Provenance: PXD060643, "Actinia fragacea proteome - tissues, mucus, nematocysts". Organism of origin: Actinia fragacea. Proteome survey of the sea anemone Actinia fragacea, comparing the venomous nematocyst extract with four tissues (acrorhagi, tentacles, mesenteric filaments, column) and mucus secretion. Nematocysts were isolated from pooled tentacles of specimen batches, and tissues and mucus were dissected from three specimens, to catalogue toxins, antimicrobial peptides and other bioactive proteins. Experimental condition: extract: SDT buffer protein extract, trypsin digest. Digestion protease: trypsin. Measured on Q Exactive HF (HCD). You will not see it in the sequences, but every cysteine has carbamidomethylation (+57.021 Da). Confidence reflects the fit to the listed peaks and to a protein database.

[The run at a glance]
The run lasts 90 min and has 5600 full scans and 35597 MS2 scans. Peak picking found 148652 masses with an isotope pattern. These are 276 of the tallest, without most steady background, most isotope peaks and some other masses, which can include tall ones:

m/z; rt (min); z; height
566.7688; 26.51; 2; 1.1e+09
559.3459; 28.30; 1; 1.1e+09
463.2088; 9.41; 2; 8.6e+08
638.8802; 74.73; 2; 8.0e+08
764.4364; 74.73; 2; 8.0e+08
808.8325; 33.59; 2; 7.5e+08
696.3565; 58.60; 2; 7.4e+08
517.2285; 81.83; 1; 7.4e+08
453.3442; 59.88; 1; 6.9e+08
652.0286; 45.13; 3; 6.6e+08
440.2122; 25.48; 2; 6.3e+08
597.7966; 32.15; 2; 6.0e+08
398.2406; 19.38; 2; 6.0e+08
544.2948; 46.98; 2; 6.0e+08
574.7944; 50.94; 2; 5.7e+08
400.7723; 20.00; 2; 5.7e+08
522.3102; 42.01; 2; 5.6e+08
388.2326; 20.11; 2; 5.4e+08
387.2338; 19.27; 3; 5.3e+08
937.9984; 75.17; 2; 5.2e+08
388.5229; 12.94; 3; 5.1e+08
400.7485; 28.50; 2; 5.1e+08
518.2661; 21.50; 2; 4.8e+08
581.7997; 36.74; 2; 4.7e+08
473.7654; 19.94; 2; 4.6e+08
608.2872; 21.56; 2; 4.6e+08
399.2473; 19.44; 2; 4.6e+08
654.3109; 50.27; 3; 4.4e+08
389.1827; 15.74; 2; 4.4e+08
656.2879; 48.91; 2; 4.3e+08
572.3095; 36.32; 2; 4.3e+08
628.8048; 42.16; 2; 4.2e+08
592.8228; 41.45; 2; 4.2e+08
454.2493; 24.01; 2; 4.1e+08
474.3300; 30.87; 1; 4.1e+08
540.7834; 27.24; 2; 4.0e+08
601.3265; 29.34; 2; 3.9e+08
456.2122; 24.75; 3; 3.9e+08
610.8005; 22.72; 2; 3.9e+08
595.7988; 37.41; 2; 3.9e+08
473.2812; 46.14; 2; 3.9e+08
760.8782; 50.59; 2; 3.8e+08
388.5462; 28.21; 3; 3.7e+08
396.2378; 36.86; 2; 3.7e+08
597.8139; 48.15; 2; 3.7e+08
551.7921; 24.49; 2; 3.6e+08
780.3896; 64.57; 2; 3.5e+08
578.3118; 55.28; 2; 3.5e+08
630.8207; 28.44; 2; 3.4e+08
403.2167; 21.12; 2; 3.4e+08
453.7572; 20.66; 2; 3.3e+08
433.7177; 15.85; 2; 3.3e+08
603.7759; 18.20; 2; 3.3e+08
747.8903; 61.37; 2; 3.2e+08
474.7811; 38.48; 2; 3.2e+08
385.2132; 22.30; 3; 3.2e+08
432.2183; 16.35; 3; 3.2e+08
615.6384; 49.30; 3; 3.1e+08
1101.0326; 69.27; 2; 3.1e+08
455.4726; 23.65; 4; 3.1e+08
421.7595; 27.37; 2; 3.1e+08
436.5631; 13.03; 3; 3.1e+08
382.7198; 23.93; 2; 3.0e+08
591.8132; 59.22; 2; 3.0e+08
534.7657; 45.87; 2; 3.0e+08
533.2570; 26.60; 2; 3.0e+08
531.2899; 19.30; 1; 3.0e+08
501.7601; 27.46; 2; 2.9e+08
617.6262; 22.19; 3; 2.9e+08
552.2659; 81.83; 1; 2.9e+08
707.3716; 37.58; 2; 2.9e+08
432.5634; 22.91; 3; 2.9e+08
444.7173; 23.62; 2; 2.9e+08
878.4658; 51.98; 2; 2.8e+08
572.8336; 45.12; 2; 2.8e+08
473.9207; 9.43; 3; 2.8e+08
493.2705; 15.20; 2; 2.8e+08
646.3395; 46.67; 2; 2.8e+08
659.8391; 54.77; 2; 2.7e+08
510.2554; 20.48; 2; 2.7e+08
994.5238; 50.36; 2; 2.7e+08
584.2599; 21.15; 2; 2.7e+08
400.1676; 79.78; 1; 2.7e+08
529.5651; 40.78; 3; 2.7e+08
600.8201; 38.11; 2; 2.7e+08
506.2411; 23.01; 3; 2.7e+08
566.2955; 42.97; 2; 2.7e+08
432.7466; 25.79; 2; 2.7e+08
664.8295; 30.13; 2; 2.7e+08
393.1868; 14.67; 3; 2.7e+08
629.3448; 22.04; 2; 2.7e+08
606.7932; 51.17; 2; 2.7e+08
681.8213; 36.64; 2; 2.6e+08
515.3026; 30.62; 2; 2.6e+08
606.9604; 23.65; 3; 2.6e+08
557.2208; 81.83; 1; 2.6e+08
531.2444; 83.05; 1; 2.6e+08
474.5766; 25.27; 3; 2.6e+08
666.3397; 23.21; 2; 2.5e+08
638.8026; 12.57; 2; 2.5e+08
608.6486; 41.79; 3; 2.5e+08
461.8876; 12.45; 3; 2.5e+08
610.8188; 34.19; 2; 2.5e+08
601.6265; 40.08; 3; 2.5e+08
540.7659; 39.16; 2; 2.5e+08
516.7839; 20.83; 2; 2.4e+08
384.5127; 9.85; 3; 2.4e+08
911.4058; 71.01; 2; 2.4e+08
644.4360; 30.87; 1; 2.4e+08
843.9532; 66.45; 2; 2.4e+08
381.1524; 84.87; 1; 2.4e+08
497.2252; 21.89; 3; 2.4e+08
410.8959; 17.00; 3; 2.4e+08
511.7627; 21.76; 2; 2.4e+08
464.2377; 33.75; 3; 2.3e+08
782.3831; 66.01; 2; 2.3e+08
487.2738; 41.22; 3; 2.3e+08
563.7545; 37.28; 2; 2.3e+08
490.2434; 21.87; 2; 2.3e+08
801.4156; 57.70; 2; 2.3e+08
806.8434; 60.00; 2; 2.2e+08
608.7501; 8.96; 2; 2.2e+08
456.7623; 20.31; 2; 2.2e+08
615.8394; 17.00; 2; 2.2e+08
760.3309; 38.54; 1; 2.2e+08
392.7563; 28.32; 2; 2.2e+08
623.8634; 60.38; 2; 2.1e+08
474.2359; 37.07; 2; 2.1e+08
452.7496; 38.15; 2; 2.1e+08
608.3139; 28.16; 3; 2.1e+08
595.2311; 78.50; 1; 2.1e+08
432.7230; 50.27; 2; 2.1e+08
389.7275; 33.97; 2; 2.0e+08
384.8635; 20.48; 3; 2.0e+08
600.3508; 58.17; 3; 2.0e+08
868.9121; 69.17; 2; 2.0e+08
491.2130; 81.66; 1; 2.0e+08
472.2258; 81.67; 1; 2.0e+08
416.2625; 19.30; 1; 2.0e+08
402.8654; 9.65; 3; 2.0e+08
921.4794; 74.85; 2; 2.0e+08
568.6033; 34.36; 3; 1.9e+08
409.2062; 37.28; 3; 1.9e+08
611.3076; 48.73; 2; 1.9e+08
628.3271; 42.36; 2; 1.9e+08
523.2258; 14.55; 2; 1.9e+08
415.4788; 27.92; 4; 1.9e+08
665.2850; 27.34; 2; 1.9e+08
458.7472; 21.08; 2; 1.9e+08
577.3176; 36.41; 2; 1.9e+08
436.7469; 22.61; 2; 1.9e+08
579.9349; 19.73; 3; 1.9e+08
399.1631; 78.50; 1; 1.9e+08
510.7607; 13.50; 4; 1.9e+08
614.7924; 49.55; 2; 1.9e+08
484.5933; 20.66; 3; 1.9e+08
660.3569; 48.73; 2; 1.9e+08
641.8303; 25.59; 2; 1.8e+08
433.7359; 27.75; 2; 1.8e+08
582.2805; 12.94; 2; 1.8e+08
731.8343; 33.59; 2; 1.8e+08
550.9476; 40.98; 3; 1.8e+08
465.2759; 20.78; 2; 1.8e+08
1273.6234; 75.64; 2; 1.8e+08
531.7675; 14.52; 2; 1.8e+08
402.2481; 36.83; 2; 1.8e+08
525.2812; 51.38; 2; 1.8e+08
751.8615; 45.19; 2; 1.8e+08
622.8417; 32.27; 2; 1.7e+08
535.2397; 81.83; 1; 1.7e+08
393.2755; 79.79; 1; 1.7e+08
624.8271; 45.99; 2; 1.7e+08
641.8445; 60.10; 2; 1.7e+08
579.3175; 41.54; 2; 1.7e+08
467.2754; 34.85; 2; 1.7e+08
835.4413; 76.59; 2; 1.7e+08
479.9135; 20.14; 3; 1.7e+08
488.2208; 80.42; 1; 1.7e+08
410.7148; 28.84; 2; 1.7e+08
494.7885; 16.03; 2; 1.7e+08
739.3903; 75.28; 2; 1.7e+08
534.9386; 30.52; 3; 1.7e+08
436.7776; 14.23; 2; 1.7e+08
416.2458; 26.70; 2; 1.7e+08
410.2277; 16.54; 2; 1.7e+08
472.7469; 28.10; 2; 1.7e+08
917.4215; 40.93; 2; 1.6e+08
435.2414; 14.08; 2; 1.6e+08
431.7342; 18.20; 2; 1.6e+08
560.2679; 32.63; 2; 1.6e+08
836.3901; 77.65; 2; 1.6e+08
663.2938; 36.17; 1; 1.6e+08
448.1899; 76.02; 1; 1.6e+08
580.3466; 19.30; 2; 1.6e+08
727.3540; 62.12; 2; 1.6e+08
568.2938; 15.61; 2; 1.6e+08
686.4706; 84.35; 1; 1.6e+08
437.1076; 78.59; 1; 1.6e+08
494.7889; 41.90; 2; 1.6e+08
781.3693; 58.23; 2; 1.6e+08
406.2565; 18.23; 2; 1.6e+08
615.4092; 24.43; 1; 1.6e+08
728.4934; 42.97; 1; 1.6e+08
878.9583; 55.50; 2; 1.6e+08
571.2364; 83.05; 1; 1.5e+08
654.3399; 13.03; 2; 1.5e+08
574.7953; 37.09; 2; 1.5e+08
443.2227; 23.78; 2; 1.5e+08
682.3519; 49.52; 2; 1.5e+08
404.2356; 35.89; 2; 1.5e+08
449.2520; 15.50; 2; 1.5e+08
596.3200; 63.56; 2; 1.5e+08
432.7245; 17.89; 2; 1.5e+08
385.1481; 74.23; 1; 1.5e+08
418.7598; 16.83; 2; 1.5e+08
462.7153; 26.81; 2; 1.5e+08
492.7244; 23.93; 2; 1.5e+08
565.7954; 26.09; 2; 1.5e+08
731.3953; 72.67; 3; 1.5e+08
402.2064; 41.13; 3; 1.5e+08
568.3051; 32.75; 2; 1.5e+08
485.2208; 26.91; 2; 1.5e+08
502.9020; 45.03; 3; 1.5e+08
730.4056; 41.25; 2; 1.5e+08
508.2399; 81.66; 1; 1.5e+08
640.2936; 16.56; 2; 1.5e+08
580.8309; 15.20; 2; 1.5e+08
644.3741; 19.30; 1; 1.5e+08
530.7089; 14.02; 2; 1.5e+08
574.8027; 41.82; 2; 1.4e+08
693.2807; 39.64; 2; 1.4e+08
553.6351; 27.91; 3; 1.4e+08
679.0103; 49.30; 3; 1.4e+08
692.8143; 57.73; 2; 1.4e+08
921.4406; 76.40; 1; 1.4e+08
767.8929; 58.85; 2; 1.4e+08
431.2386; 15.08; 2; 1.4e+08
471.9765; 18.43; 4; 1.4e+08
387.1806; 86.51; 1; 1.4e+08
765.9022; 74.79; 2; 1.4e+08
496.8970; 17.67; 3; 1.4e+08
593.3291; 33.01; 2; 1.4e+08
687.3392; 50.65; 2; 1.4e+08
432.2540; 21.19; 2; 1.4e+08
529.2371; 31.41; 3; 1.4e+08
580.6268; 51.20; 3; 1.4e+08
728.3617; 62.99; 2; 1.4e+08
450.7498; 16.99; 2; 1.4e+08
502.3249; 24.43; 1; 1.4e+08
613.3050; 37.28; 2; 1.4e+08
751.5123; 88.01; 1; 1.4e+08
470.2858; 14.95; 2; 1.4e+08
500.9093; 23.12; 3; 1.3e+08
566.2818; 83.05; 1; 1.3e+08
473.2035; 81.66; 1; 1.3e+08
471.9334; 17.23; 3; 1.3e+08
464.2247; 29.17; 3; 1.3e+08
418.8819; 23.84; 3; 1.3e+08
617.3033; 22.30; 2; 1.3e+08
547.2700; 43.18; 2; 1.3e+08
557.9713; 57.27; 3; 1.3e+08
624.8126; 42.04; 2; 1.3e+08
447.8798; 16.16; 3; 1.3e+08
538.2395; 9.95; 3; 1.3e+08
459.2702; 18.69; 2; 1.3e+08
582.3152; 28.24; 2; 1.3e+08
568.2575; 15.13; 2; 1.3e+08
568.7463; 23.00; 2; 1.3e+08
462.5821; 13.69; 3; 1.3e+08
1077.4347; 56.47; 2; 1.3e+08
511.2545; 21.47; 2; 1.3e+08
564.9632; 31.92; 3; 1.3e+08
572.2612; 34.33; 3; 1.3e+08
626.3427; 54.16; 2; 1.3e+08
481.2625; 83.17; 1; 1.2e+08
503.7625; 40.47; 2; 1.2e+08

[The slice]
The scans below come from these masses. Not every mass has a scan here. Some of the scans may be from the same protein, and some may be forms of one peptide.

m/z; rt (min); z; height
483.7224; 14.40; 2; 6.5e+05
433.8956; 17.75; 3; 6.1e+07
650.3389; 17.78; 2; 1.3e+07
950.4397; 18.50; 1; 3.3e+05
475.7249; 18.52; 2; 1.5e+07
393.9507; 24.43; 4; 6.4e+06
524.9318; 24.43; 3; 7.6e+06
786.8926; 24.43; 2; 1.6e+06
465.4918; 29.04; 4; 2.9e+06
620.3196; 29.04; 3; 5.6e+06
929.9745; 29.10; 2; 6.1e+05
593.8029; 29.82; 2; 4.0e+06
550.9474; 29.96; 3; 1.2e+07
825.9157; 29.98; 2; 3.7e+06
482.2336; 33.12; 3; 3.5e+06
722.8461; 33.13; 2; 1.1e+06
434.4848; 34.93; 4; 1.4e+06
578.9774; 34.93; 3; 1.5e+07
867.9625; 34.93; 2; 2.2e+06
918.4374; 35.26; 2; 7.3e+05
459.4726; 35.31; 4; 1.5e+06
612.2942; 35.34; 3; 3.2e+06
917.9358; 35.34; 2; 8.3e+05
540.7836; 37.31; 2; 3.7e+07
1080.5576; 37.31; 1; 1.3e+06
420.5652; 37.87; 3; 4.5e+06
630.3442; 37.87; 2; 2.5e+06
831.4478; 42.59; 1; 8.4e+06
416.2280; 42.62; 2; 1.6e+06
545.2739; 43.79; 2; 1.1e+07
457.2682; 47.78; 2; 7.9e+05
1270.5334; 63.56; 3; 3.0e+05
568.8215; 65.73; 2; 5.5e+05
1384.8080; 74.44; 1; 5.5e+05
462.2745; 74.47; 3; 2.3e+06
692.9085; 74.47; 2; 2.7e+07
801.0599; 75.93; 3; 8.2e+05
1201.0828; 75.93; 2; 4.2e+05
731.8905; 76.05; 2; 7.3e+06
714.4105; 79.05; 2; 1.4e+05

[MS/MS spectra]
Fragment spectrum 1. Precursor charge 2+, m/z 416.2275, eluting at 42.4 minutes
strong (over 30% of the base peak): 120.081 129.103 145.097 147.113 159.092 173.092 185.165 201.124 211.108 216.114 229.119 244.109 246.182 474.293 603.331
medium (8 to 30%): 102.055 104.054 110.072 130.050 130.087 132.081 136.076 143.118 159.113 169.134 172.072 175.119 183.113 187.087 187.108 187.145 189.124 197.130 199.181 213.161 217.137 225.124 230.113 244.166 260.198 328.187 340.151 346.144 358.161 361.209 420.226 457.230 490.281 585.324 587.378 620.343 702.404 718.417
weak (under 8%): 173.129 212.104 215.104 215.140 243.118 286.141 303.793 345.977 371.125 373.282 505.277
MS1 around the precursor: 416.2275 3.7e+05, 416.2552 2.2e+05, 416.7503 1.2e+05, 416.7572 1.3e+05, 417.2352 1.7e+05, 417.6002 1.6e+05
Fragment ions: y1 = 147.11, y2 = 246.18, y3 = 361.21, y4 = 474.29, y5 = 603.33, y6 = 702.40, b1 = 130.05, b2 = 229.12, b3 = 358.16, y1-H2O = 129.10, y1-NH3 = 130.09, y5-H2O = 585.32, b2-H2O = 211.11, b3-H2O = 340.15, a1 = 102.06, a2 = 201.12, DV-CO internal = 187.11, DV internal = 215.10, IDV internal = 328.19, VEID internal = 457.23
Candidate: (+42.01)-SVEIDVK - 0.95
Source protein: Spectrin beta chain (LOC116290061, A0A6P8HCV3, Actinia tenebrosa)

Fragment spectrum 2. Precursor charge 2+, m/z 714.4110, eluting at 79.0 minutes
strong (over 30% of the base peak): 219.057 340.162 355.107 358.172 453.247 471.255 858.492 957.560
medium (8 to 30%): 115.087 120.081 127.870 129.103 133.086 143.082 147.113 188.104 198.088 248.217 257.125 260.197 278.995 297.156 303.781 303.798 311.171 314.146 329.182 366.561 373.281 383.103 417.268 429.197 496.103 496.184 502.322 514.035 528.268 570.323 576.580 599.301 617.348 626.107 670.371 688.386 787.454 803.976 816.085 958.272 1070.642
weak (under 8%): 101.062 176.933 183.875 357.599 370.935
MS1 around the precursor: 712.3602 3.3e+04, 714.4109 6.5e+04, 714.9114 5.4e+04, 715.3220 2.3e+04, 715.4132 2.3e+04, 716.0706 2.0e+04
Fragment ions: y1 = 147.11, y2 = 260.20, y3 = 373.28, y4 = 502.32, y5 = 617.35, y6 = 688.39, y7 = 787.45, y8 = 858.49, y9 = 957.56, y10 = 1070.64, b1 = 143.08, b2 = 257.13, b3 = 358.17, b4 = 471.26, b5 = 570.32, y1-H2O = 129.10, y6-H2O = 670.37, b3-H2O = 340.16, b4-H2O = 453.25, a1 = 115.09, NTL-H2O internal = 311.17, NTL internal = 329.18, ADEL internal = 429.20
Candidate: (+43.01)-VNTLVAVADELIK - 0.90
Source protein: Spectrin beta chain (LOC116290061, A0A6P8HCV3, Actinia tenebrosa)

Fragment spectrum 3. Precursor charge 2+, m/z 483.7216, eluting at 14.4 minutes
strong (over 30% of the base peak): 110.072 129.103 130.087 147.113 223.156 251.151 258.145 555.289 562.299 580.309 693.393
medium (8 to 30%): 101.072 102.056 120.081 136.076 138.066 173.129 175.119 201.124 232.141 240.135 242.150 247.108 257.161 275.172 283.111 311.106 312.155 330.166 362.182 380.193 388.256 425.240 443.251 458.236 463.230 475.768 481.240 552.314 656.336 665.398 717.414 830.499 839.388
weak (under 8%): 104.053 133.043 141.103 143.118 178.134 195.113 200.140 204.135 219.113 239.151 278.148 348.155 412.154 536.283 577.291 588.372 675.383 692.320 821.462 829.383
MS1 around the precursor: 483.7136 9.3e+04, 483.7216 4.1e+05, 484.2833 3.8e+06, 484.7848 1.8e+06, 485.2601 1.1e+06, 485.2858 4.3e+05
Fragment ions: y1 = 175.12, y2 = 232.14, y4 = 458.24, y5 = 555.29, y5^2+ = 278.15, y6 = 656.34, b2 = 311.11, b3 = 412.15, b2-CH4SO = 247.11, b3-CH4SO = 348.16, a2 = 283.11, immonium E = 102.06, immonium M = 104.05, immonium Y = 136.08
Candidate: M(+15.99)YTPPEGR - 0.90
Source protein: Spectrin beta chain (LOC116290061, A0A6P8HCV3, Actinia tenebrosa)
Apparently also in the isolation window: HLETVIQK [z=2] - y1 = 147.11, b2 = 251.15, y2 = 275.17, b3 = 380.19, y3 = 388.26, b4 = 481.24, b5 = 580.31, y5 = 588.37, b6 = 693.39, y6 = 717.41, y7 = 830.50

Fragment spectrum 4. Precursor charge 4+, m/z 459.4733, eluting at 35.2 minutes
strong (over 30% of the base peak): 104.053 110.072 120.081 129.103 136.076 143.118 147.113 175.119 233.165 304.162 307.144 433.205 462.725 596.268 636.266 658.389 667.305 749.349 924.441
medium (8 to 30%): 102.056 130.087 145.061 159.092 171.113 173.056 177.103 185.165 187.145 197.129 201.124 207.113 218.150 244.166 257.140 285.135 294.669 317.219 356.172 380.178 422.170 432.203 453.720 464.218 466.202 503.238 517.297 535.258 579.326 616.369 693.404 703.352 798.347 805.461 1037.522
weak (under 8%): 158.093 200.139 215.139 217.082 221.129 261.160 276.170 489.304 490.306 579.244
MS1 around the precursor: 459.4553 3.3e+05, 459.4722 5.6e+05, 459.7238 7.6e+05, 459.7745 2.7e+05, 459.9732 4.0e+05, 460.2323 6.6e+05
Fragment ions: y1 = 175.12, y2 = 304.16, y3 = 433.21, y4 = 596.27, y5 = 667.31, y6 = 798.35, b5 = 579.33, b8 = 924.44, b8^2+ = 462.73, b9 = 1037.52, y1-NH3 = 158.09, y4-NH3 = 579.24, b8-H2O^2+ = 453.72, immonium E = 102.06, immonium M = 104.05, immonium H = 110.07, immonium Y = 136.08
Candidate: KHEAIETDIMAYEER - 0.99
Source protein: Spectrin beta chain (LOC116290061, A0A6P8HCV3, Actinia tenebrosa)

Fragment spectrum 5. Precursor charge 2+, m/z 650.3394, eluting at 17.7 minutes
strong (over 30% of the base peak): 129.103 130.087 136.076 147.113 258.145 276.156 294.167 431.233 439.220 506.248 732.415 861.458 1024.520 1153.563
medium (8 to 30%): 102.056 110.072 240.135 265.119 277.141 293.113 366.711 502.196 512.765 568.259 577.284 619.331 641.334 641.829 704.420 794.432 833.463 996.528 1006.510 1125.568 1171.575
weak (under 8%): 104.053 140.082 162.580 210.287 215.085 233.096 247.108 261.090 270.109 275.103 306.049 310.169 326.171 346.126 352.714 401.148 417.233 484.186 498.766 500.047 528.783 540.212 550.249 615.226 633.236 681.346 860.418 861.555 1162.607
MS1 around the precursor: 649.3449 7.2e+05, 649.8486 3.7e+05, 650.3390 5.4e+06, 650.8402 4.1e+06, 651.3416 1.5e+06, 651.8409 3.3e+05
Fragment ions: y1 = 147.11, y2 = 276.16, y3 = 439.22, y4 = 568.26, y5 = 681.35, y6 = 794.43, y8 = 1006.51, y9 = 1162.61, b2 = 294.17, b4 = 506.25, b5 = 619.33, b5^2+ = 310.17, b6 = 732.42, b6^2+ = 366.71, b7 = 861.46, b7^2+ = 431.23, b8 = 1024.52, b8^2+ = 512.77, b9 = 1153.56, b9^2+ = 577.28, y1-H2O = 129.10, y1-NH3 = 130.09, y2-H2O = 258.15, y4-H2O = 550.25, b2-NH3 = 277.14, a6 = 704.42, a7 = 833.46, a8 = 996.53, a9 = 1125.57, p-H2O^2+ = 641.33, p-NH3^2+ = 641.83, EY-CO internal = 265.12, EY-H2O internal = 275.10, EY internal = 293.11, PDL internal = 326.17, immonium E = 102.06, immonium H = 110.07, immonium Y = 136.08
Candidate: HRPDLIEYEK - 0.99
Source protein: Spectrin beta chain (LOC116290061, A0A6P8HCV3, Actinia tenebrosa)

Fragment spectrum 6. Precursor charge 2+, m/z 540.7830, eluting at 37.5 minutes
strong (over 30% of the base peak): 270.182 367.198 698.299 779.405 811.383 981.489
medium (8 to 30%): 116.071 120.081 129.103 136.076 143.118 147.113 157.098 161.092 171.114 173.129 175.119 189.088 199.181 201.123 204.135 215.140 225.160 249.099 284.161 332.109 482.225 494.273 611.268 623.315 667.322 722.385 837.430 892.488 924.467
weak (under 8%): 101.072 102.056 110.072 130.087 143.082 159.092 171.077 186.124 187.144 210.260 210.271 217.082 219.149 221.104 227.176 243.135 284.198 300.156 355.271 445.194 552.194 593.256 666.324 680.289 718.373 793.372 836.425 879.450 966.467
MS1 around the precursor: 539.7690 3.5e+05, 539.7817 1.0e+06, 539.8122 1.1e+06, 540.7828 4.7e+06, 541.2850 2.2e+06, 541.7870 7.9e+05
Fragment ions: y1 = 147.11, y2 = 204.14, y3 = 367.20, y4 = 482.23, y5 = 611.27, y6 = 698.30, y7 = 811.38, y8 = 924.47, y9 = 981.49, b2 = 157.10, b3 = 270.18, y1-NH3 = 130.09, y2-H2O = 186.12, y5-H2O = 593.26, y6-H2O = 680.29, y7-H2O = 793.37, a2 = 129.10, GL-CO internal = 143.12, GL internal = 171.11, LS-CO internal = 173.13, SE-CO internal = 189.09, LL-CO internal = 199.18, LS internal = 201.12, SE internal = 217.08, LL internal = 227.18, GLL internal = 284.20, SED internal = 332.11, LSED internal = 445.19, immonium E = 102.06, immonium Y = 136.08
Candidate: VGLLSEDYGK - 0.99
Source protein: Spectrin beta chain (LOC116290061, A0A6P8HCV3, Actinia tenebrosa)

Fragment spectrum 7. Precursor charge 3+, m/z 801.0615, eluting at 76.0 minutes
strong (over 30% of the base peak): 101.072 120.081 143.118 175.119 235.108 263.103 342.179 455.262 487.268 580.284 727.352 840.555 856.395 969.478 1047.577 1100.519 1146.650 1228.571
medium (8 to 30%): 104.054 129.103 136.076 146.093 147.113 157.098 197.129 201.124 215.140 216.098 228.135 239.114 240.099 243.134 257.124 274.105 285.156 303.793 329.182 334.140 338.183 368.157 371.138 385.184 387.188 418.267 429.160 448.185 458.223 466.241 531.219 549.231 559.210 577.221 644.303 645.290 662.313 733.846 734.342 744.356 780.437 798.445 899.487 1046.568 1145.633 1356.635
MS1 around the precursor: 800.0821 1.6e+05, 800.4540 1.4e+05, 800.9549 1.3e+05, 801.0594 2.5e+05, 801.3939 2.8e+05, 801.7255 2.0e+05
Fragment ions: y1 = 175.12, y2 = 338.18, y3 = 466.24, y4 = 580.28, y5 = 727.35, y6 = 856.40, y7 = 969.48, y8 = 1100.52, y9 = 1228.57, y10 = 1356.64, b2 = 263.10, b3 = 334.14, b4 = 448.19, b5 = 549.23, b6 = 662.31, y11-H2O^2+ = 733.85, y11-NH3^2+ = 734.34, b5-H2O = 531.22, b6-H2O = 644.30, b6-NH3 = 645.29, b7-NH3 = 744.36, a2 = 235.11, VG-CO internal = 129.10, VG internal = 157.10, TL-H2O internal = 197.13, TL internal = 215.14, NT internal = 216.10, VQ internal = 228.14, LE internal = 243.13, QQ internal = 257.12, GVQ internal = 285.16, NTL internal = 329.18, QQQ internal = 385.18, immonium Q = 101.07, immonium M = 104.05, immonium F = 120.08, immonium Y = 136.08
Candidate: DFANTLVGVQQQMLEFNQYR - 0.99
Source protein: Spectrin beta chain (LOC116290061, A0A6P8HCV3, Actinia tenebrosa)

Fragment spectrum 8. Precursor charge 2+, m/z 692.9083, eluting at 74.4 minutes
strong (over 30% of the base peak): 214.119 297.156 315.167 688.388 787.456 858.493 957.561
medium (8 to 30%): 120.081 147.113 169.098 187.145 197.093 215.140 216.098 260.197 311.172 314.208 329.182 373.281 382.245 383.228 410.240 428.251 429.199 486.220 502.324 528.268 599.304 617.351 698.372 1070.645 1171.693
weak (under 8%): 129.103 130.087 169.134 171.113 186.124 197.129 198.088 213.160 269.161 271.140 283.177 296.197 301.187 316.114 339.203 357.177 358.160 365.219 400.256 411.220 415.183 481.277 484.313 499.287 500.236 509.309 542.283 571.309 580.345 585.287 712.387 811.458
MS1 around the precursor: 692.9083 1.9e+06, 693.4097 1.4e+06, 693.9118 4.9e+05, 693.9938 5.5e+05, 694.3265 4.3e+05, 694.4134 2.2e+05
Against scan 2, this peptide measures about 43.01 Da lighter. The peaks in common include scan 2's y3, y4, y5, y6, y7, y8, y9 and y10. Moved by the same mass: scan 2's b2 to 214.12, b3 to 315.17, b4 to 428.25.
Fragment ions: y1 = 147.11, y2 = 260.20, y3 = 373.28, y4 = 502.32, y5 = 617.35, y6 = 688.39, y7 = 787.46, y8 = 858.49, y9 = 957.56, y10 = 1070.65, y11 = 1171.69, b2 = 214.12, b3 = 315.17, b4 = 428.25, y1-H2O = 129.10, y1-NH3 = 130.09, y4-H2O = 484.31, b2-NH3 = 197.09, b3-H2O = 297.16, b4-H2O = 410.24, b4-NH3 = 411.22, b5-H2O = 509.31, b6-H2O = 580.35, a2 = 186.12, a4 = 400.26, VA internal = 171.11, TL-CO internal = 187.15, TL-H2O internal = 197.13, NT-H2O internal = 198.09, LV internal = 213.16, TL internal = 215.14, NT internal = 216.10, TLV-H2O internal = 296.20, NTL-H2O internal = 311.17, TLV internal = 314.21, ADE internal = 316.11, NTL internal = 329.18, AVAD internal = 357.18, DEL internal = 358.16, VADE internal = 415.18, ADEL internal = 429.20
Candidate: VNTLVAVADELIK - 0.99
Source protein: Spectrin beta chain (LOC116290061, A0A6P8HCV3, Actinia tenebrosa)

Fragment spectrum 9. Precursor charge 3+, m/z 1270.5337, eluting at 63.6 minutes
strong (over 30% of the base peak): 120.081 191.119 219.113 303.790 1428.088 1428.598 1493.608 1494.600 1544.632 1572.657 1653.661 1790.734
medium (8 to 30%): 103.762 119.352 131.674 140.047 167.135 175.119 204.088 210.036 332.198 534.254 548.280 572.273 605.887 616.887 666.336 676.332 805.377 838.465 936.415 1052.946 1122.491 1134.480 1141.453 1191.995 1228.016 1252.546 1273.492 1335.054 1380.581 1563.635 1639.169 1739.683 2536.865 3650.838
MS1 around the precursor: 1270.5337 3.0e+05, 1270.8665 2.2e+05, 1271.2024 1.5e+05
Fragment ions: y1 = 175.12, y5 = 548.28, y6 = 676.33, y7 = 805.38, y8 = 936.42, y9 = 1122.49, y11 = 1380.58, y14 = 1653.66, y15 = 1790.73, y18^2+ = 1052.95, y19^2+ = 1134.48, y20^2+ = 1192.00, y23^2+ = 1335.05, y25^2+ = 1428.09, y26^2+ = 1493.61, y28^2+ = 1572.66, b2 = 219.11, b3 = 332.20, b5 = 534.25, y28-H2O^2+ = 1563.64, a2 = 191.12, immonium F = 120.08, y25^2+ 13C = 1428.60
Candidate: AFIDSMGTMGENTADYSQVHGSEEEWMEQQSSAR as its M+1 isotope - 0.99
Source protein: Spectrin beta chain (LOC116290061, A0A6P8HCV3, Actinia tenebrosa)

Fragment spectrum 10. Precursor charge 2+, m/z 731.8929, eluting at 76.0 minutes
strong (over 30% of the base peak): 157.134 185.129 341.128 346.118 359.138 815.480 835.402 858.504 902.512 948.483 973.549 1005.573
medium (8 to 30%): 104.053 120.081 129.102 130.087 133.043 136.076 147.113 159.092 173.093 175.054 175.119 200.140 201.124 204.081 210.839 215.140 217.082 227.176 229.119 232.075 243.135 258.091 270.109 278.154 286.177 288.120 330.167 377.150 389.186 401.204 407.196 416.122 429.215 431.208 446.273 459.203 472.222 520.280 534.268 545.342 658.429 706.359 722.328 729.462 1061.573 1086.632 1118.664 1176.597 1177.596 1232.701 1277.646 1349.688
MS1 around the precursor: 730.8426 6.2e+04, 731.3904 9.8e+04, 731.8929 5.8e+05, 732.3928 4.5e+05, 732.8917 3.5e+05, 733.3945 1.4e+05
Fragment ions: y1 = 147.11, y2 = 278.15, y3 = 407.20, y4 = 520.28, y5 = 706.36, y6 = 835.40, y7 = 948.48, y8 = 1061.57, y9 = 1176.60, y10 = 1277.65, b2 = 185.13, b3 = 286.18, b4 = 401.20, y1-H2O = 129.10, y1-NH3 = 130.09, y3-H2O = 389.19, a2 = 157.13, ATD-H2O internal = 270.11, ATD internal = 288.12, TDL internal = 330.17, LEW internal = 429.22, immonium M = 104.05, immonium W = 159.09, y9 13C = 1177.60
Candidate: LATDLLEWIEMK as its M+1 isotope - 0.99
Source protein: Spectrin beta chain (LOC116290061, A0A6P8HCV3, Actinia tenebrosa)

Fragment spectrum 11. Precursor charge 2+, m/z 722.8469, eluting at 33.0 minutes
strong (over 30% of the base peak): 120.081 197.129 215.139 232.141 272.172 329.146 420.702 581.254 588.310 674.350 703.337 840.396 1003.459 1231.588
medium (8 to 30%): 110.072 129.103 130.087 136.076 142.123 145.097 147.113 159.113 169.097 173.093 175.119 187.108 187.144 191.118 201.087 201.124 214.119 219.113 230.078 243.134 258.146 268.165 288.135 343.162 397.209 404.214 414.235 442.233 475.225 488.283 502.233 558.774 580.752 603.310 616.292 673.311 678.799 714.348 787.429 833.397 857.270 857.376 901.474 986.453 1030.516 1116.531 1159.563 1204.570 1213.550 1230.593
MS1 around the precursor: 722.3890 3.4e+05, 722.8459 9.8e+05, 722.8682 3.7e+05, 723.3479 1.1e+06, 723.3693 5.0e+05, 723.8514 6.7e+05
Fragment ions: y1 = 175.12, y2 = 232.14, y4 = 475.23, y5 = 588.31, y6 = 703.34, y7 = 840.40, y7^2+ = 420.70, y8 = 1003.46, y8^2+ = 502.23, y9^2+ = 558.77, y10^2+ = 616.29, y11^2+ = 673.31, b2 = 214.12, b3 = 329.15, b4 = 442.23, b7 = 857.38, b10 = 1213.55, a4 = 414.24, ND internal = 230.08, NDL internal = 343.16, immonium H = 110.07, immonium Y = 136.08
Candidate: VNDLYHDLQDGR - 0.99
Source protein: Spectrin beta chain (LOC116290061, A0A6P8HCV3, Actinia tenebrosa)

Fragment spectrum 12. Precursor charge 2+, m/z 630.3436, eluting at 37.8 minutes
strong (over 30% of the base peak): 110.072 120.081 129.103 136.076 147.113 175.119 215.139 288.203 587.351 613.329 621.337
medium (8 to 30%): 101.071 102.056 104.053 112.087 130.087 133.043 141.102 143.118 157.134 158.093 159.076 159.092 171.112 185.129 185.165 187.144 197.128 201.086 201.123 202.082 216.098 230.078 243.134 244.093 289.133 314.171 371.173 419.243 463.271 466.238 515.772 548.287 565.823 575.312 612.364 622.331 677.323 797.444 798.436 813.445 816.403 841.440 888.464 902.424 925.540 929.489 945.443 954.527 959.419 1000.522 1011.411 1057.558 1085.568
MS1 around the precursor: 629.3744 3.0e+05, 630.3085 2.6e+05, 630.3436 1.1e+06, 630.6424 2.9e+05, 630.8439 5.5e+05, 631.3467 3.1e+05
Fragment ions: y1 = 175.12, y3 = 419.24, y4 = 548.29, y5 = 677.32, y9^2+ = 565.82, b2 = 243.13, b3 = 314.17, b7 = 841.44, b8 = 954.53, b9 = 1085.57, y1-NH3 = 158.09, y2-NH3 = 289.13, y6-NH3 = 816.40, y7-NH3 = 929.49, y8-NH3 = 1000.52, a1 = 102.06, a2 = 215.14, a7 = 813.45, p-H2O^2+ = 621.34, immonium M = 104.05, immonium R-NH3 = 112.09
Candidate: ELAIREELMR - 0.99
Source protein: Spectrin beta chain (LOC116290061, A0A6P8HCV3, Actinia tenebrosa)

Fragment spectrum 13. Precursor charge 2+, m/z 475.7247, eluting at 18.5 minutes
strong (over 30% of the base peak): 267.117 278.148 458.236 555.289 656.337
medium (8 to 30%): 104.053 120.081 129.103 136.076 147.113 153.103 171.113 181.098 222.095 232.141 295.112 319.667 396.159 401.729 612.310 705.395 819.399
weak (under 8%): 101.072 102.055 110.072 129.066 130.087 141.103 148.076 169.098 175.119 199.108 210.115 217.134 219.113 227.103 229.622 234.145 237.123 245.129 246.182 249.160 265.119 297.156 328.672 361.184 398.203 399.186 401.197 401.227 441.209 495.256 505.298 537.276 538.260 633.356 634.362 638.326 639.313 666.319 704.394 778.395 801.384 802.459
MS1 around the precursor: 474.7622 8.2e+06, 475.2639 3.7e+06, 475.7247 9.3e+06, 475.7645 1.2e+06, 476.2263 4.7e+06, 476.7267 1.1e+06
Against scan 3, the neutral mass is about 15.99 Da lighter. Shared peaks include scan 3's y1, y2, y4, y5, y5^2+ and y6. Moved by the same mass: that scan's b2 to 295.11, b3 to 396.16.
Fragment ions: y1 = 175.12, y2 = 232.14, y3 = 361.18, y4 = 458.24, y4^2+ = 229.62, y5 = 555.29, y5^2+ = 278.15, y6 = 656.34, y6^2+ = 328.67, y7 = 819.40, b2 = 295.11, b3 = 396.16, y4-NH3 = 441.21, y5-H2O = 537.28, y5-NH3 = 538.26, y6-H2O = 638.33, y6-NH3 = 639.31, y6-H2O^2+ = 319.67, y7-H2O = 801.38, y7-H2O^2+ = 401.20, a2 = 267.12, TP-CO internal = 171.11, TP-H2O internal = 181.10, TP internal = 199.11, PE internal = 227.10, YT-CO internal = 237.12, YT internal = 265.12, immonium E = 102.06, immonium M = 104.05, immonium Y = 136.08
Candidate: MYTPPEGR - 0.99
Source protein: Spectrin beta chain (LOC116290061, A0A6P8HCV3, Actinia tenebrosa)

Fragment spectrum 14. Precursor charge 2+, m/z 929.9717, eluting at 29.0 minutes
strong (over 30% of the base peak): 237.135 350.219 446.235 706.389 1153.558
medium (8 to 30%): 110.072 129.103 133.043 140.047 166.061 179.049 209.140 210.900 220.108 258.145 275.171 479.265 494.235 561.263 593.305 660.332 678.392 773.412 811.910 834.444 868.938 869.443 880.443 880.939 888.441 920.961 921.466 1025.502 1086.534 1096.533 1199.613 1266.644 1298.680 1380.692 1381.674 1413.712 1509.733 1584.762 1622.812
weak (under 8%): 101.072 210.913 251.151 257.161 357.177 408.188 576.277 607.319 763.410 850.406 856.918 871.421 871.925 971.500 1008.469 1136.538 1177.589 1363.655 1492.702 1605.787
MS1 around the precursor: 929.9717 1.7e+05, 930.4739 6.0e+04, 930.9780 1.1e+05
Fragment ions: y2 = 275.17, y4 = 446.24, y5 = 561.26, y6 = 660.33, y7 = 773.41, y8 = 888.44, y9 = 1025.50, y10 = 1096.53, y11 = 1153.56, y12 = 1266.64, y13 = 1380.69, y14 = 1509.73, y15 = 1622.81, y15^2+ = 811.91, y16^2+ = 880.44, b2 = 237.14, b3 = 350.22, b4 = 479.27, b5 = 593.31, b6 = 706.39, b7 = 763.41, b8 = 834.44, b9 = 971.50, b10 = 1086.53, b11 = 1199.61, b12 = 1298.68, b13 = 1413.71, b15 = 1584.76, b16^2+ = 856.92, y1-H2O = 129.10, y2-H2O = 257.16, y2-NH3 = 258.15, y8-NH3 = 871.42, y9-NH3 = 1008.47, y11-NH3 = 1136.54, y13-NH3 = 1363.66, y14-NH3 = 1492.70, y15-NH3 = 1605.79, y16-NH3^2+ = 871.93, b5-NH3 = 576.28, a2 = 209.14, a6 = 678.39, p-H2O^2+ = 920.96, p-NH3^2+ = 921.47, HL internal = 251.15, LEN internal = 357.18, HLEN internal = 494.24, immonium Q = 101.07, immonium H = 110.07, y16^2+ 13C = 880.94
Candidate: VHLENIGAHDIVDGNQK - 0.90
Source protein: Spectrin beta chain (LOC116290061, A0A6P8HCV3, Actinia tenebrosa)

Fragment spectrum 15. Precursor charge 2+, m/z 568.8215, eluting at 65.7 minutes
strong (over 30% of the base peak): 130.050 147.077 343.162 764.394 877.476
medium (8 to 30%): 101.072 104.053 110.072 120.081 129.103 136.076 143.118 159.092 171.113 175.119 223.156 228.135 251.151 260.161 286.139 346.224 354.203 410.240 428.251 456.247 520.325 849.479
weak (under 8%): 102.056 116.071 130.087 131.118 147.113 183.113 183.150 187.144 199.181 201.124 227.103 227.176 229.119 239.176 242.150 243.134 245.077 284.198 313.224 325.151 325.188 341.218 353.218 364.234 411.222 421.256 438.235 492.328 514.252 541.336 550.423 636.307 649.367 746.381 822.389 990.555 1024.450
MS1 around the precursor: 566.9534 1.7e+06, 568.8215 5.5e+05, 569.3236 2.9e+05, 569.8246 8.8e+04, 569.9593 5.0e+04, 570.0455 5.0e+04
Fragment ions: y1 = 147.08, y2 = 260.16, b2 = 251.15, b3 = 364.23, b4 = 421.26, b5 = 520.33, b6 = 649.37, b6^2+ = 325.19, b7 = 764.39, b8 = 877.48, b9 = 990.56, y1-NH3 = 130.05, y2-H2O = 242.15, y2-NH3 = 243.13, b3-H2O = 346.22, b7-H2O = 746.38, a2 = 223.16, a5 = 492.33, a8 = 849.48, LG-CO internal = 143.12, LG internal = 171.11, LL-CO internal = 199.18, VE-CO internal = 201.12, LL internal = 227.18, VE internal = 229.12, ED internal = 245.08, LLG internal = 284.20, GVE internal = 286.14, immonium Q = 101.07, immonium E = 102.06, immonium H = 110.07
Candidate: HLLGVEDLLQ - 0.99
Source protein: Spectrin beta chain (LOC116290061, A0A6P8HCV3, Actinia tenebrosa)

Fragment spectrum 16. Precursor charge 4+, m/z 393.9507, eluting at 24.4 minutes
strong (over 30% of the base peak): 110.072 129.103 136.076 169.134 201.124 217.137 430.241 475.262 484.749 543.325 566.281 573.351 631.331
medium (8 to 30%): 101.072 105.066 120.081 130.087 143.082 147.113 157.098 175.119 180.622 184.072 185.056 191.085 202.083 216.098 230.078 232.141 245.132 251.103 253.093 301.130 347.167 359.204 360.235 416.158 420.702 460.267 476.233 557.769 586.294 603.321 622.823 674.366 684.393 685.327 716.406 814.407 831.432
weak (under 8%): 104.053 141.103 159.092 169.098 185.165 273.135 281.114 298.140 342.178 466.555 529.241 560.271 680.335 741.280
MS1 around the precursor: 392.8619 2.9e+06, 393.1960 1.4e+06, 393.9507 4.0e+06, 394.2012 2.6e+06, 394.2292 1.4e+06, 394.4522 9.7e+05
Compared with scan 11, the neutral mass is about 128.09 Da heavier. Shifted by that mass, divided by the ion's charge: scan 11's y2 to 360.24 (y3 here), y4 to 603.32 (y5 here), y5 to 716.41 (y6 here), y6 to 831.43 (y7 here), y7^2+ to 484.75 (y8^2+ here).
Fragment ions: y1 = 147.11, y3 = 360.24, y3^2+ = 180.62, y4 = 475.26, y4^3+ = 159.09, y5 = 603.32, y6 = 716.41, y7 = 831.43, y8^2+ = 484.75, y9^2+ = 566.28, y10^2+ = 622.82, y11^2+ = 680.34, b12^3+ = 476.23, y1-H2O = 129.10, y1-NH3 = 130.09, y5-NH3 = 586.29, y7-NH3 = 814.41, y9-NH3^2+ = 557.77, YHD internal = 416.16, DLYH internal = 529.24, immonium Q = 101.07, immonium H = 110.07, immonium Y = 136.08
Candidate: VNDLYHDLQDGRK - 0.99
Source protein: Spectrin beta chain (LOC116290061, A0A6P8HCV3, Actinia tenebrosa)

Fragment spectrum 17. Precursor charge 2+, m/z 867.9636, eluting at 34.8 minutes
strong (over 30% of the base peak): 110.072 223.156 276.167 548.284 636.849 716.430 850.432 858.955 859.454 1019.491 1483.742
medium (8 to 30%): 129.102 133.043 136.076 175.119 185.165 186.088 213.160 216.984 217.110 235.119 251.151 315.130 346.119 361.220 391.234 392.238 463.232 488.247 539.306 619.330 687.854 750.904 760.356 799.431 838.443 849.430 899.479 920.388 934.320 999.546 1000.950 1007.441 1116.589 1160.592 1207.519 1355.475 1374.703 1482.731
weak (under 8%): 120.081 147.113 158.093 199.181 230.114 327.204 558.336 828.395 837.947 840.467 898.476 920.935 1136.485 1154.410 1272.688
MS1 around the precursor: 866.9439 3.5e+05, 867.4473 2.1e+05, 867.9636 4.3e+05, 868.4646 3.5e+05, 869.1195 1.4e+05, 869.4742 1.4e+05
Fragment ions: y1 = 175.12, y3 = 361.22, y6 = 716.43, y10 = 1116.59, y11 = 1272.69, y11^2+ = 636.85, y13^2+ = 750.90, y14^2+ = 799.43, b2 = 235.12, b4 = 463.23, b5 = 619.33, b9 = 1019.49, b12 = 1374.70, b12^2+ = 687.85, y1-NH3 = 158.09, b2-H2O = 217.11, p-H2O^2+ = 858.96, p-NH3^2+ = 859.45, immonium H = 110.07
Candidate: HPLDRPSTDLLEVSR - 0.99
Source protein: Spectrin beta chain (LOC116290061, A0A6P8HCV3, Actinia tenebrosa)
Apparently also in the isolation window: LVNAEAENTEDPEFR [z=2] - b2 = 213.16, b3 = 327.20, y4 = 548.28, y8 = 1007.44, y9 = 1136.49, y10 = 1207.52

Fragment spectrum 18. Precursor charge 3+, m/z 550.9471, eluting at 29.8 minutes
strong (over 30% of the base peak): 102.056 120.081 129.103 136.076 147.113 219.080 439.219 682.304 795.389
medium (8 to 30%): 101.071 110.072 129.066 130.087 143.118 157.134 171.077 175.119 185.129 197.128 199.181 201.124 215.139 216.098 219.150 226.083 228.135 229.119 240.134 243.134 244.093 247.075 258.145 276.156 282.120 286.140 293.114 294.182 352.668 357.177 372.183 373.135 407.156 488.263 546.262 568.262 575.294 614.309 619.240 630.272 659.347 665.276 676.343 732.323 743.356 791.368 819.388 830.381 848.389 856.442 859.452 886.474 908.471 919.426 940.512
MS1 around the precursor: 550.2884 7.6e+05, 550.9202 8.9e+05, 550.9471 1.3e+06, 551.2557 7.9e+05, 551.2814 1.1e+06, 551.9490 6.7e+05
Fragment ions: y1 = 147.11, y2 = 276.16, y3 = 439.22, y4 = 568.26, y5 = 682.30, y6 = 795.39, y7 = 908.47, b5 = 614.31, b6 = 743.36, b6^2+ = 372.18, b7 = 856.44, y1-H2O = 129.10, y1-NH3 = 130.09, y2-H2O = 258.15, y5-NH3 = 665.28, INE internal = 357.18, ENE internal = 373.14, NEY internal = 407.16, immonium E = 102.06, immonium Y = 136.08
Candidate: IKENEELINEYEK - 0.99
Source protein: Spectrin beta chain (LOC116290061, A0A6P8HCV3, Actinia tenebrosa)

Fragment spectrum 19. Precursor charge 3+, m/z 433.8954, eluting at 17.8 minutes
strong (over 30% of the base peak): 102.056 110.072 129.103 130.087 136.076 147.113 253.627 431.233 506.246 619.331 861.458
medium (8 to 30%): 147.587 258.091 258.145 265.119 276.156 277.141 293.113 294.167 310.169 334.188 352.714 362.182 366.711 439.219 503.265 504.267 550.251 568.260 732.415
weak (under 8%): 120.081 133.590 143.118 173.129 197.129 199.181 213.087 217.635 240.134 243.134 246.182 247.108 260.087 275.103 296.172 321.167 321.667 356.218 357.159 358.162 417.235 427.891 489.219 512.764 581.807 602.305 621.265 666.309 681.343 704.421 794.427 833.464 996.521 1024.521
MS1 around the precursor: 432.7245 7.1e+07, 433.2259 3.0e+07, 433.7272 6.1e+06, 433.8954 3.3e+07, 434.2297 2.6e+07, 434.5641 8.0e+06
Same neutral mass as scan 5, at another charge and at about the same time. Recurring here: that scan's b8, b8^2+, y1, y2, y3, y4, y5 and y6.
Fragment ions: y1 = 147.11, y2 = 276.16, y3 = 439.22, y4 = 568.26, y5 = 681.34, y6 = 794.43, y9^2+ = 581.81, b2 = 294.17, b2^2+ = 147.59, b4 = 506.25, b4^2+ = 253.63, b5 = 619.33, b5^2+ = 310.17, b6 = 732.42, b6^2+ = 366.71, b7 = 861.46, b7^2+ = 431.23, b8 = 1024.52, b8^2+ = 512.76, y1-H2O = 129.10, y1-NH3 = 130.09, y2-H2O = 258.15, y4-H2O = 550.25, b2-NH3 = 277.14, b4-NH3 = 489.22, b5-NH3 = 602.31, a6 = 704.42, a7 = 833.46, a8 = 996.52, p-H2O^3+ = 427.89, PD internal = 213.09, IE internal = 243.13, EY-CO internal = 265.12, EY-H2O internal = 275.10, EY internal = 293.11, LIE internal = 356.22, immonium E = 102.06, immonium H = 110.07, immonium Y = 136.08
Candidate: HRPDLIEYEK - 0.99
Source protein: Spectrin beta chain (LOC116290061, A0A6P8HCV3, Actinia tenebrosa)

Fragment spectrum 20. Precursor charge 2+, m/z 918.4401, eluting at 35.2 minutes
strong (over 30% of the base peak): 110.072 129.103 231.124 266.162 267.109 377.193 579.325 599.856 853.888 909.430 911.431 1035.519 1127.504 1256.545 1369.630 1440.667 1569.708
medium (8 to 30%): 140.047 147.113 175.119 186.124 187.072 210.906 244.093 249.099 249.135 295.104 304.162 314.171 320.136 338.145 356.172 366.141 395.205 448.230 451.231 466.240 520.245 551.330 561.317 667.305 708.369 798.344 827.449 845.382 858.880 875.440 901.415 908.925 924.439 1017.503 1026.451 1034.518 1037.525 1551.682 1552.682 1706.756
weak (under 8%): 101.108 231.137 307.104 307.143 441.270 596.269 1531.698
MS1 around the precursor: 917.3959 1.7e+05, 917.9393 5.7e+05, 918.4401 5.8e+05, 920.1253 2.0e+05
Fragment ions: y1 = 175.12, y2 = 304.16, y4 = 596.27, y5 = 667.31, y6 = 798.34, y7 = 911.43, y8 = 1026.45, y9 = 1127.50, y10 = 1256.55, y11 = 1369.63, y12 = 1440.67, y13 = 1569.71, y14 = 1706.76, y14^2+ = 853.89, b2 = 266.16, b3 = 395.21, b4 = 466.24, b5 = 579.33, b6 = 708.37, b8 = 924.44, b9 = 1037.53, b13 = 1531.70, y13-NH3 = 1552.68, y14-NH3^2+ = 845.38, b2-NH3 = 249.14, b3-H2O = 377.19, b4-H2O = 448.23, b5-H2O = 561.32, a1 = 101.11, a5 = 551.33, p-H2O^2+ = 908.93, p-NH3^2+ = 909.43, HE-H2O internal = 249.10, HE internal = 267.11, EAI internal = 314.17, HEA-H2O internal = 320.14, HEA internal = 338.15, HEAI internal = 451.23, immonium H = 110.07
Candidate: KHEAIETDIMAYEER as its M+1 isotope - 0.99
Source protein: Spectrin beta chain (LOC116290061, A0A6P8HCV3, Actinia tenebrosa)

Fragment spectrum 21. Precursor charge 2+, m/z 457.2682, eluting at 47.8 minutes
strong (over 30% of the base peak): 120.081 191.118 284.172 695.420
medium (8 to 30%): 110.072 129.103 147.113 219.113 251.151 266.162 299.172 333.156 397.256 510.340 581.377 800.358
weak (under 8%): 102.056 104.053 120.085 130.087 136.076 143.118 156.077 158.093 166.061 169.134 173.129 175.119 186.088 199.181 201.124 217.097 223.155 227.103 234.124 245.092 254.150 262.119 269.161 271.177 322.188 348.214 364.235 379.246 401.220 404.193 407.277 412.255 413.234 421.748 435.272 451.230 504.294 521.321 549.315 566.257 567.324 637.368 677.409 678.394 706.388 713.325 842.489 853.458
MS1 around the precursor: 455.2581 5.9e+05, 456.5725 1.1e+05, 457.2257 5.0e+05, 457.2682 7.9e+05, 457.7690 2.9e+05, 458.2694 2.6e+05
Fragment ions: y1 = 147.11, y2 = 284.17, y3 = 397.26, y4 = 510.34, y5 = 581.38, y6 = 695.42, y6^2+ = 348.21, y7 = 842.49, y7^2+ = 421.75, b2 = 219.11, b3 = 333.16, b4 = 404.19, y1-H2O = 129.10, y1-NH3 = 130.09, y2-H2O = 266.16, y3-H2O = 379.25, y6-NH3 = 678.39, y7-NH3^2+ = 413.23, a2 = 191.12, NA-CO internal = 158.09, NA internal = 186.09, IH-CO internal = 223.16, FN-CO internal = 234.12, IH internal = 251.15, FN internal = 262.12, NAI internal = 299.17, IIH internal = 364.24, NAII internal = 412.26, AIIH internal = 435.27, immonium H = 110.07, immonium F = 120.08
Candidate: AFNAIIHK - 0.99
Source protein: Spectrin beta chain (LOC116290061, A0A6P8HCV3, Actinia tenebrosa)

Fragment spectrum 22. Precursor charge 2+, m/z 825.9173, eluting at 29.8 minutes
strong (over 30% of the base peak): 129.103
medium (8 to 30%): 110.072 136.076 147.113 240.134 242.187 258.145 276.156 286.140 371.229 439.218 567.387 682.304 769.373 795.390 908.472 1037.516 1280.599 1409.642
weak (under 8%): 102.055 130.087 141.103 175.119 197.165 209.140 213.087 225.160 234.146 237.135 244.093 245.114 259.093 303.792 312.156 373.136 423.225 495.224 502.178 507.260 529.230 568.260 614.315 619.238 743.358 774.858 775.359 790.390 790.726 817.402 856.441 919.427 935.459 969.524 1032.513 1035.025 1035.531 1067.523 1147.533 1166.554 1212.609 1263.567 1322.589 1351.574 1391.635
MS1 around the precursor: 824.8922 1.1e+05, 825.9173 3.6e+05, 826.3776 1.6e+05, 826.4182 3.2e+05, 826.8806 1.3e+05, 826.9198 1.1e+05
The same neutral mass as scan 18, in a different charge state and at about the same time. The peaks in common include that scan's b7, y1, y2, y3, y4, y5, y6 and y7.
Fragment ions: y1 = 147.11, y2 = 276.16, y3 = 439.22, y4 = 568.26, y5 = 682.30, y6 = 795.39, y7 = 908.47, y8 = 1037.52, y9 = 1166.55, y10 = 1280.60, y11 = 1409.64, y12^2+ = 769.37, b2 = 242.19, b3 = 371.23, b5 = 614.32, b6 = 743.36, b7 = 856.44, b8 = 969.52, b10 = 1212.61, y1-H2O = 129.10, y1-NH3 = 130.09, y2-H2O = 258.15, y10-NH3 = 1263.57, y11-H2O = 1391.64, b2-NH3 = 225.16, p-NH3^2+ = 817.40, EN internal = 244.09, EE internal = 259.09, ENE internal = 373.14, ENEE internal = 502.18, immonium E = 102.06, immonium Y = 136.08
Candidate: IKENEELINEYEK - 0.99
Source protein: Spectrin beta chain (LOC116290061, A0A6P8HCV3, Actinia tenebrosa)

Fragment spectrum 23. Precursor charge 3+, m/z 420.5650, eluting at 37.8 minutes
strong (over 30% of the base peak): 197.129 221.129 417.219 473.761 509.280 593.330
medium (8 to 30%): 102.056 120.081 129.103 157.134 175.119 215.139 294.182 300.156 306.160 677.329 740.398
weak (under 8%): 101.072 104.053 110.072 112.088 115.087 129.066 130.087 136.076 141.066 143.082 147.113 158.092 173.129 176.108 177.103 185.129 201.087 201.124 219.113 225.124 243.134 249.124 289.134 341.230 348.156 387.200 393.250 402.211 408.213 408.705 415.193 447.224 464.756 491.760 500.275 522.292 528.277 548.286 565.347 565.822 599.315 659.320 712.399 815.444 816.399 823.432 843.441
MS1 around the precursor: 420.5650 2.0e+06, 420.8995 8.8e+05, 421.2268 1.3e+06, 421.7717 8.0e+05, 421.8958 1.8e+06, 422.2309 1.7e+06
Same neutral mass as scan 12, at another charge and at about the same time. Shared peaks include that scan's b2, y1, y4, y5 and y9^2+.
Fragment ions: y1 = 175.12, y2 = 306.16, y4 = 548.29, y5 = 677.33, y6^2+ = 417.22, y7^2+ = 473.76, y8^2+ = 509.28, y9^2+ = 565.82, b2 = 243.13, b6 = 712.40, y1-NH3 = 158.09, y2-NH3 = 289.13, y5-H2O = 659.32, y6-NH3 = 816.40, y6-H2O^2+ = 408.21, y6-NH3^2+ = 408.71, y7-H2O^2+ = 464.76, y8-H2O^2+ = 500.28, b2-H2O = 225.12, b5-H2O = 565.35, b7-H2O = 823.43, a1 = 102.06, a2 = 215.14, LA-CO internal = 157.13, LA internal = 185.13, AIR internal = 341.23, REE internal = 415.19, IREE internal = 528.28, immonium M = 104.05, immonium R-NH3 = 112.09
Candidate: ELAIREELMR - 0.99
Source protein: Spectrin beta chain (LOC116290061, A0A6P8HCV3, Actinia tenebrosa)
Apparently also in the isolation window: TFAEVFK [z=2] - y1 = 147.11, b2 = 249.12, y2 = 294.18, y3 = 393.25, y4 = 522.29, y5 = 593.33, y6 = 740.40

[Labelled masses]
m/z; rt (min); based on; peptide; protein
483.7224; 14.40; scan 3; M(+15.99)YTPPEGR; Spectrin beta chain (A0A6P8HCV3)
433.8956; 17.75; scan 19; HRPDLIEYEK; Spectrin beta chain (A0A6P8HCV3)
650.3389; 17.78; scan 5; HRPDLIEYEK; Spectrin beta chain (A0A6P8HCV3)
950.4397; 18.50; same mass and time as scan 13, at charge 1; MYTPPEGR; Spectrin beta chain (A0A6P8HCV3)
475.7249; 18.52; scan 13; MYTPPEGR; Spectrin beta chain (A0A6P8HCV3)
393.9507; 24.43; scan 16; VNDLYHDLQDGRK; Spectrin beta chain (A0A6P8HCV3)
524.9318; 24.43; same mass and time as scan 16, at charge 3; VNDLYHDLQDGRK; Spectrin beta chain (A0A6P8HCV3)
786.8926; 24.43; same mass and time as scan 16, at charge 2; VNDLYHDLQDGRK; Spectrin beta chain (A0A6P8HCV3)
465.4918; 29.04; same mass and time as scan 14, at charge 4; VHLENIGAHDIVDGNQK; Spectrin beta chain (A0A6P8HCV3)
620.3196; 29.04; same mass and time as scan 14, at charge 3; VHLENIGAHDIVDGNQK; Spectrin beta chain (A0A6P8HCV3)
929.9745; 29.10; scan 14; VHLENIGAHDIVDGNQK; Spectrin beta chain (A0A6P8HCV3)
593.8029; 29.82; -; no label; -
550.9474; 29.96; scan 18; IKENEELINEYEK; Spectrin beta chain (A0A6P8HCV3)
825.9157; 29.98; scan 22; IKENEELINEYEK; Spectrin beta chain (A0A6P8HCV3)
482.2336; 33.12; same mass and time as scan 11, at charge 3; VNDLYHDLQDGR; Spectrin beta chain (A0A6P8HCV3)
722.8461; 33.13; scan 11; VNDLYHDLQDGR; Spectrin beta chain (A0A6P8HCV3)
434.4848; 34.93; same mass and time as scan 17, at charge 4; HPLDRPSTDLLEVSR; Spectrin beta chain (A0A6P8HCV3)
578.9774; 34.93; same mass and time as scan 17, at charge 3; HPLDRPSTDLLEVSR; Spectrin beta chain (A0A6P8HCV3)
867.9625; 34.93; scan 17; HPLDRPSTDLLEVSR; Spectrin beta chain (A0A6P8HCV3)
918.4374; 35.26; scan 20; KHEAIETDIMAYEER as its M+1 isotope; Spectrin beta chain (A0A6P8HCV3)
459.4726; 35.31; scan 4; KHEAIETDIMAYEER; Spectrin beta chain (A0A6P8HCV3)
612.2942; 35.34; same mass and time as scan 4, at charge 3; KHEAIETDIMAYEER; Spectrin beta chain (A0A6P8HCV3)
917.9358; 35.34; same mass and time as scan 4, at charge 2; KHEAIETDIMAYEER; Spectrin beta chain (A0A6P8HCV3)
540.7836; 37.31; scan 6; VGLLSEDYGK; Spectrin beta chain (A0A6P8HCV3)
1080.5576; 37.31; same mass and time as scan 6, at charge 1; VGLLSEDYGK; Spectrin beta chain (A0A6P8HCV3)
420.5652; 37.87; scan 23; ELAIREELMR; Spectrin beta chain (A0A6P8HCV3)
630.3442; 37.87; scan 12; ELAIREELMR; Spectrin beta chain (A0A6P8HCV3)
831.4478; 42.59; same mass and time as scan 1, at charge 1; (+42.01)-SVEIDVK; Spectrin beta chain (A0A6P8HCV3)
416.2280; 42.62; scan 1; (+42.01)-SVEIDVK; Spectrin beta chain (A0A6P8HCV3)
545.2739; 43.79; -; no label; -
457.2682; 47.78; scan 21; AFNAIIHK; Spectrin beta chain (A0A6P8HCV3)
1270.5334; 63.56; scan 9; AFIDSMGTMGENTADYSQVHGSEEEWMEQQSSAR as its M+1 isotope; Spectrin beta chain (A0A6P8HCV3)
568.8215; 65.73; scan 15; HLLGVEDLLQ; Spectrin beta chain (A0A6P8HCV3)
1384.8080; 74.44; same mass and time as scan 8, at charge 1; VNTLVAVADELIK; Spectrin beta chain (A0A6P8HCV3)
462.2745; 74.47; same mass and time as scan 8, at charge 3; VNTLVAVADELIK; Spectrin beta chain (A0A6P8HCV3)
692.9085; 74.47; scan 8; VNTLVAVADELIK; Spectrin beta chain (A0A6P8HCV3)
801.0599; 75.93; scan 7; DFANTLVGVQQQMLEFNQYR; Spectrin beta chain (A0A6P8HCV3)
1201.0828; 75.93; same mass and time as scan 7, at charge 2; DFANTLVGVQQQMLEFNQYR; Spectrin beta chain (A0A6P8HCV3)
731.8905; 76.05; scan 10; LATDLLEWIEMK as its M+1 isotope; Spectrin beta chain (A0A6P8HCV3)
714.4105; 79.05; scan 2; (+43.01)-VNTLVAVADELIK; Spectrin beta chain (A0A6P8HCV3)

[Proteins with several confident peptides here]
- Scans 1, 2, 3, 4, 5, 6, 7, 8, 9, 10, 11, 12, 13, 14, 15, 16, 17, 18, 19, 20, 21, 22 and 23: 17 peptides of Spectrin beta chain (LOC116290061, A0A6P8HCV3, Actinia tenebrosa). These scans cover residues 2-23, 43-76, 113-125, 166-182, 244-261, 334-358, 366-385, 417-424, 444-453, 500-527 and 586-605 of its 2363 residues.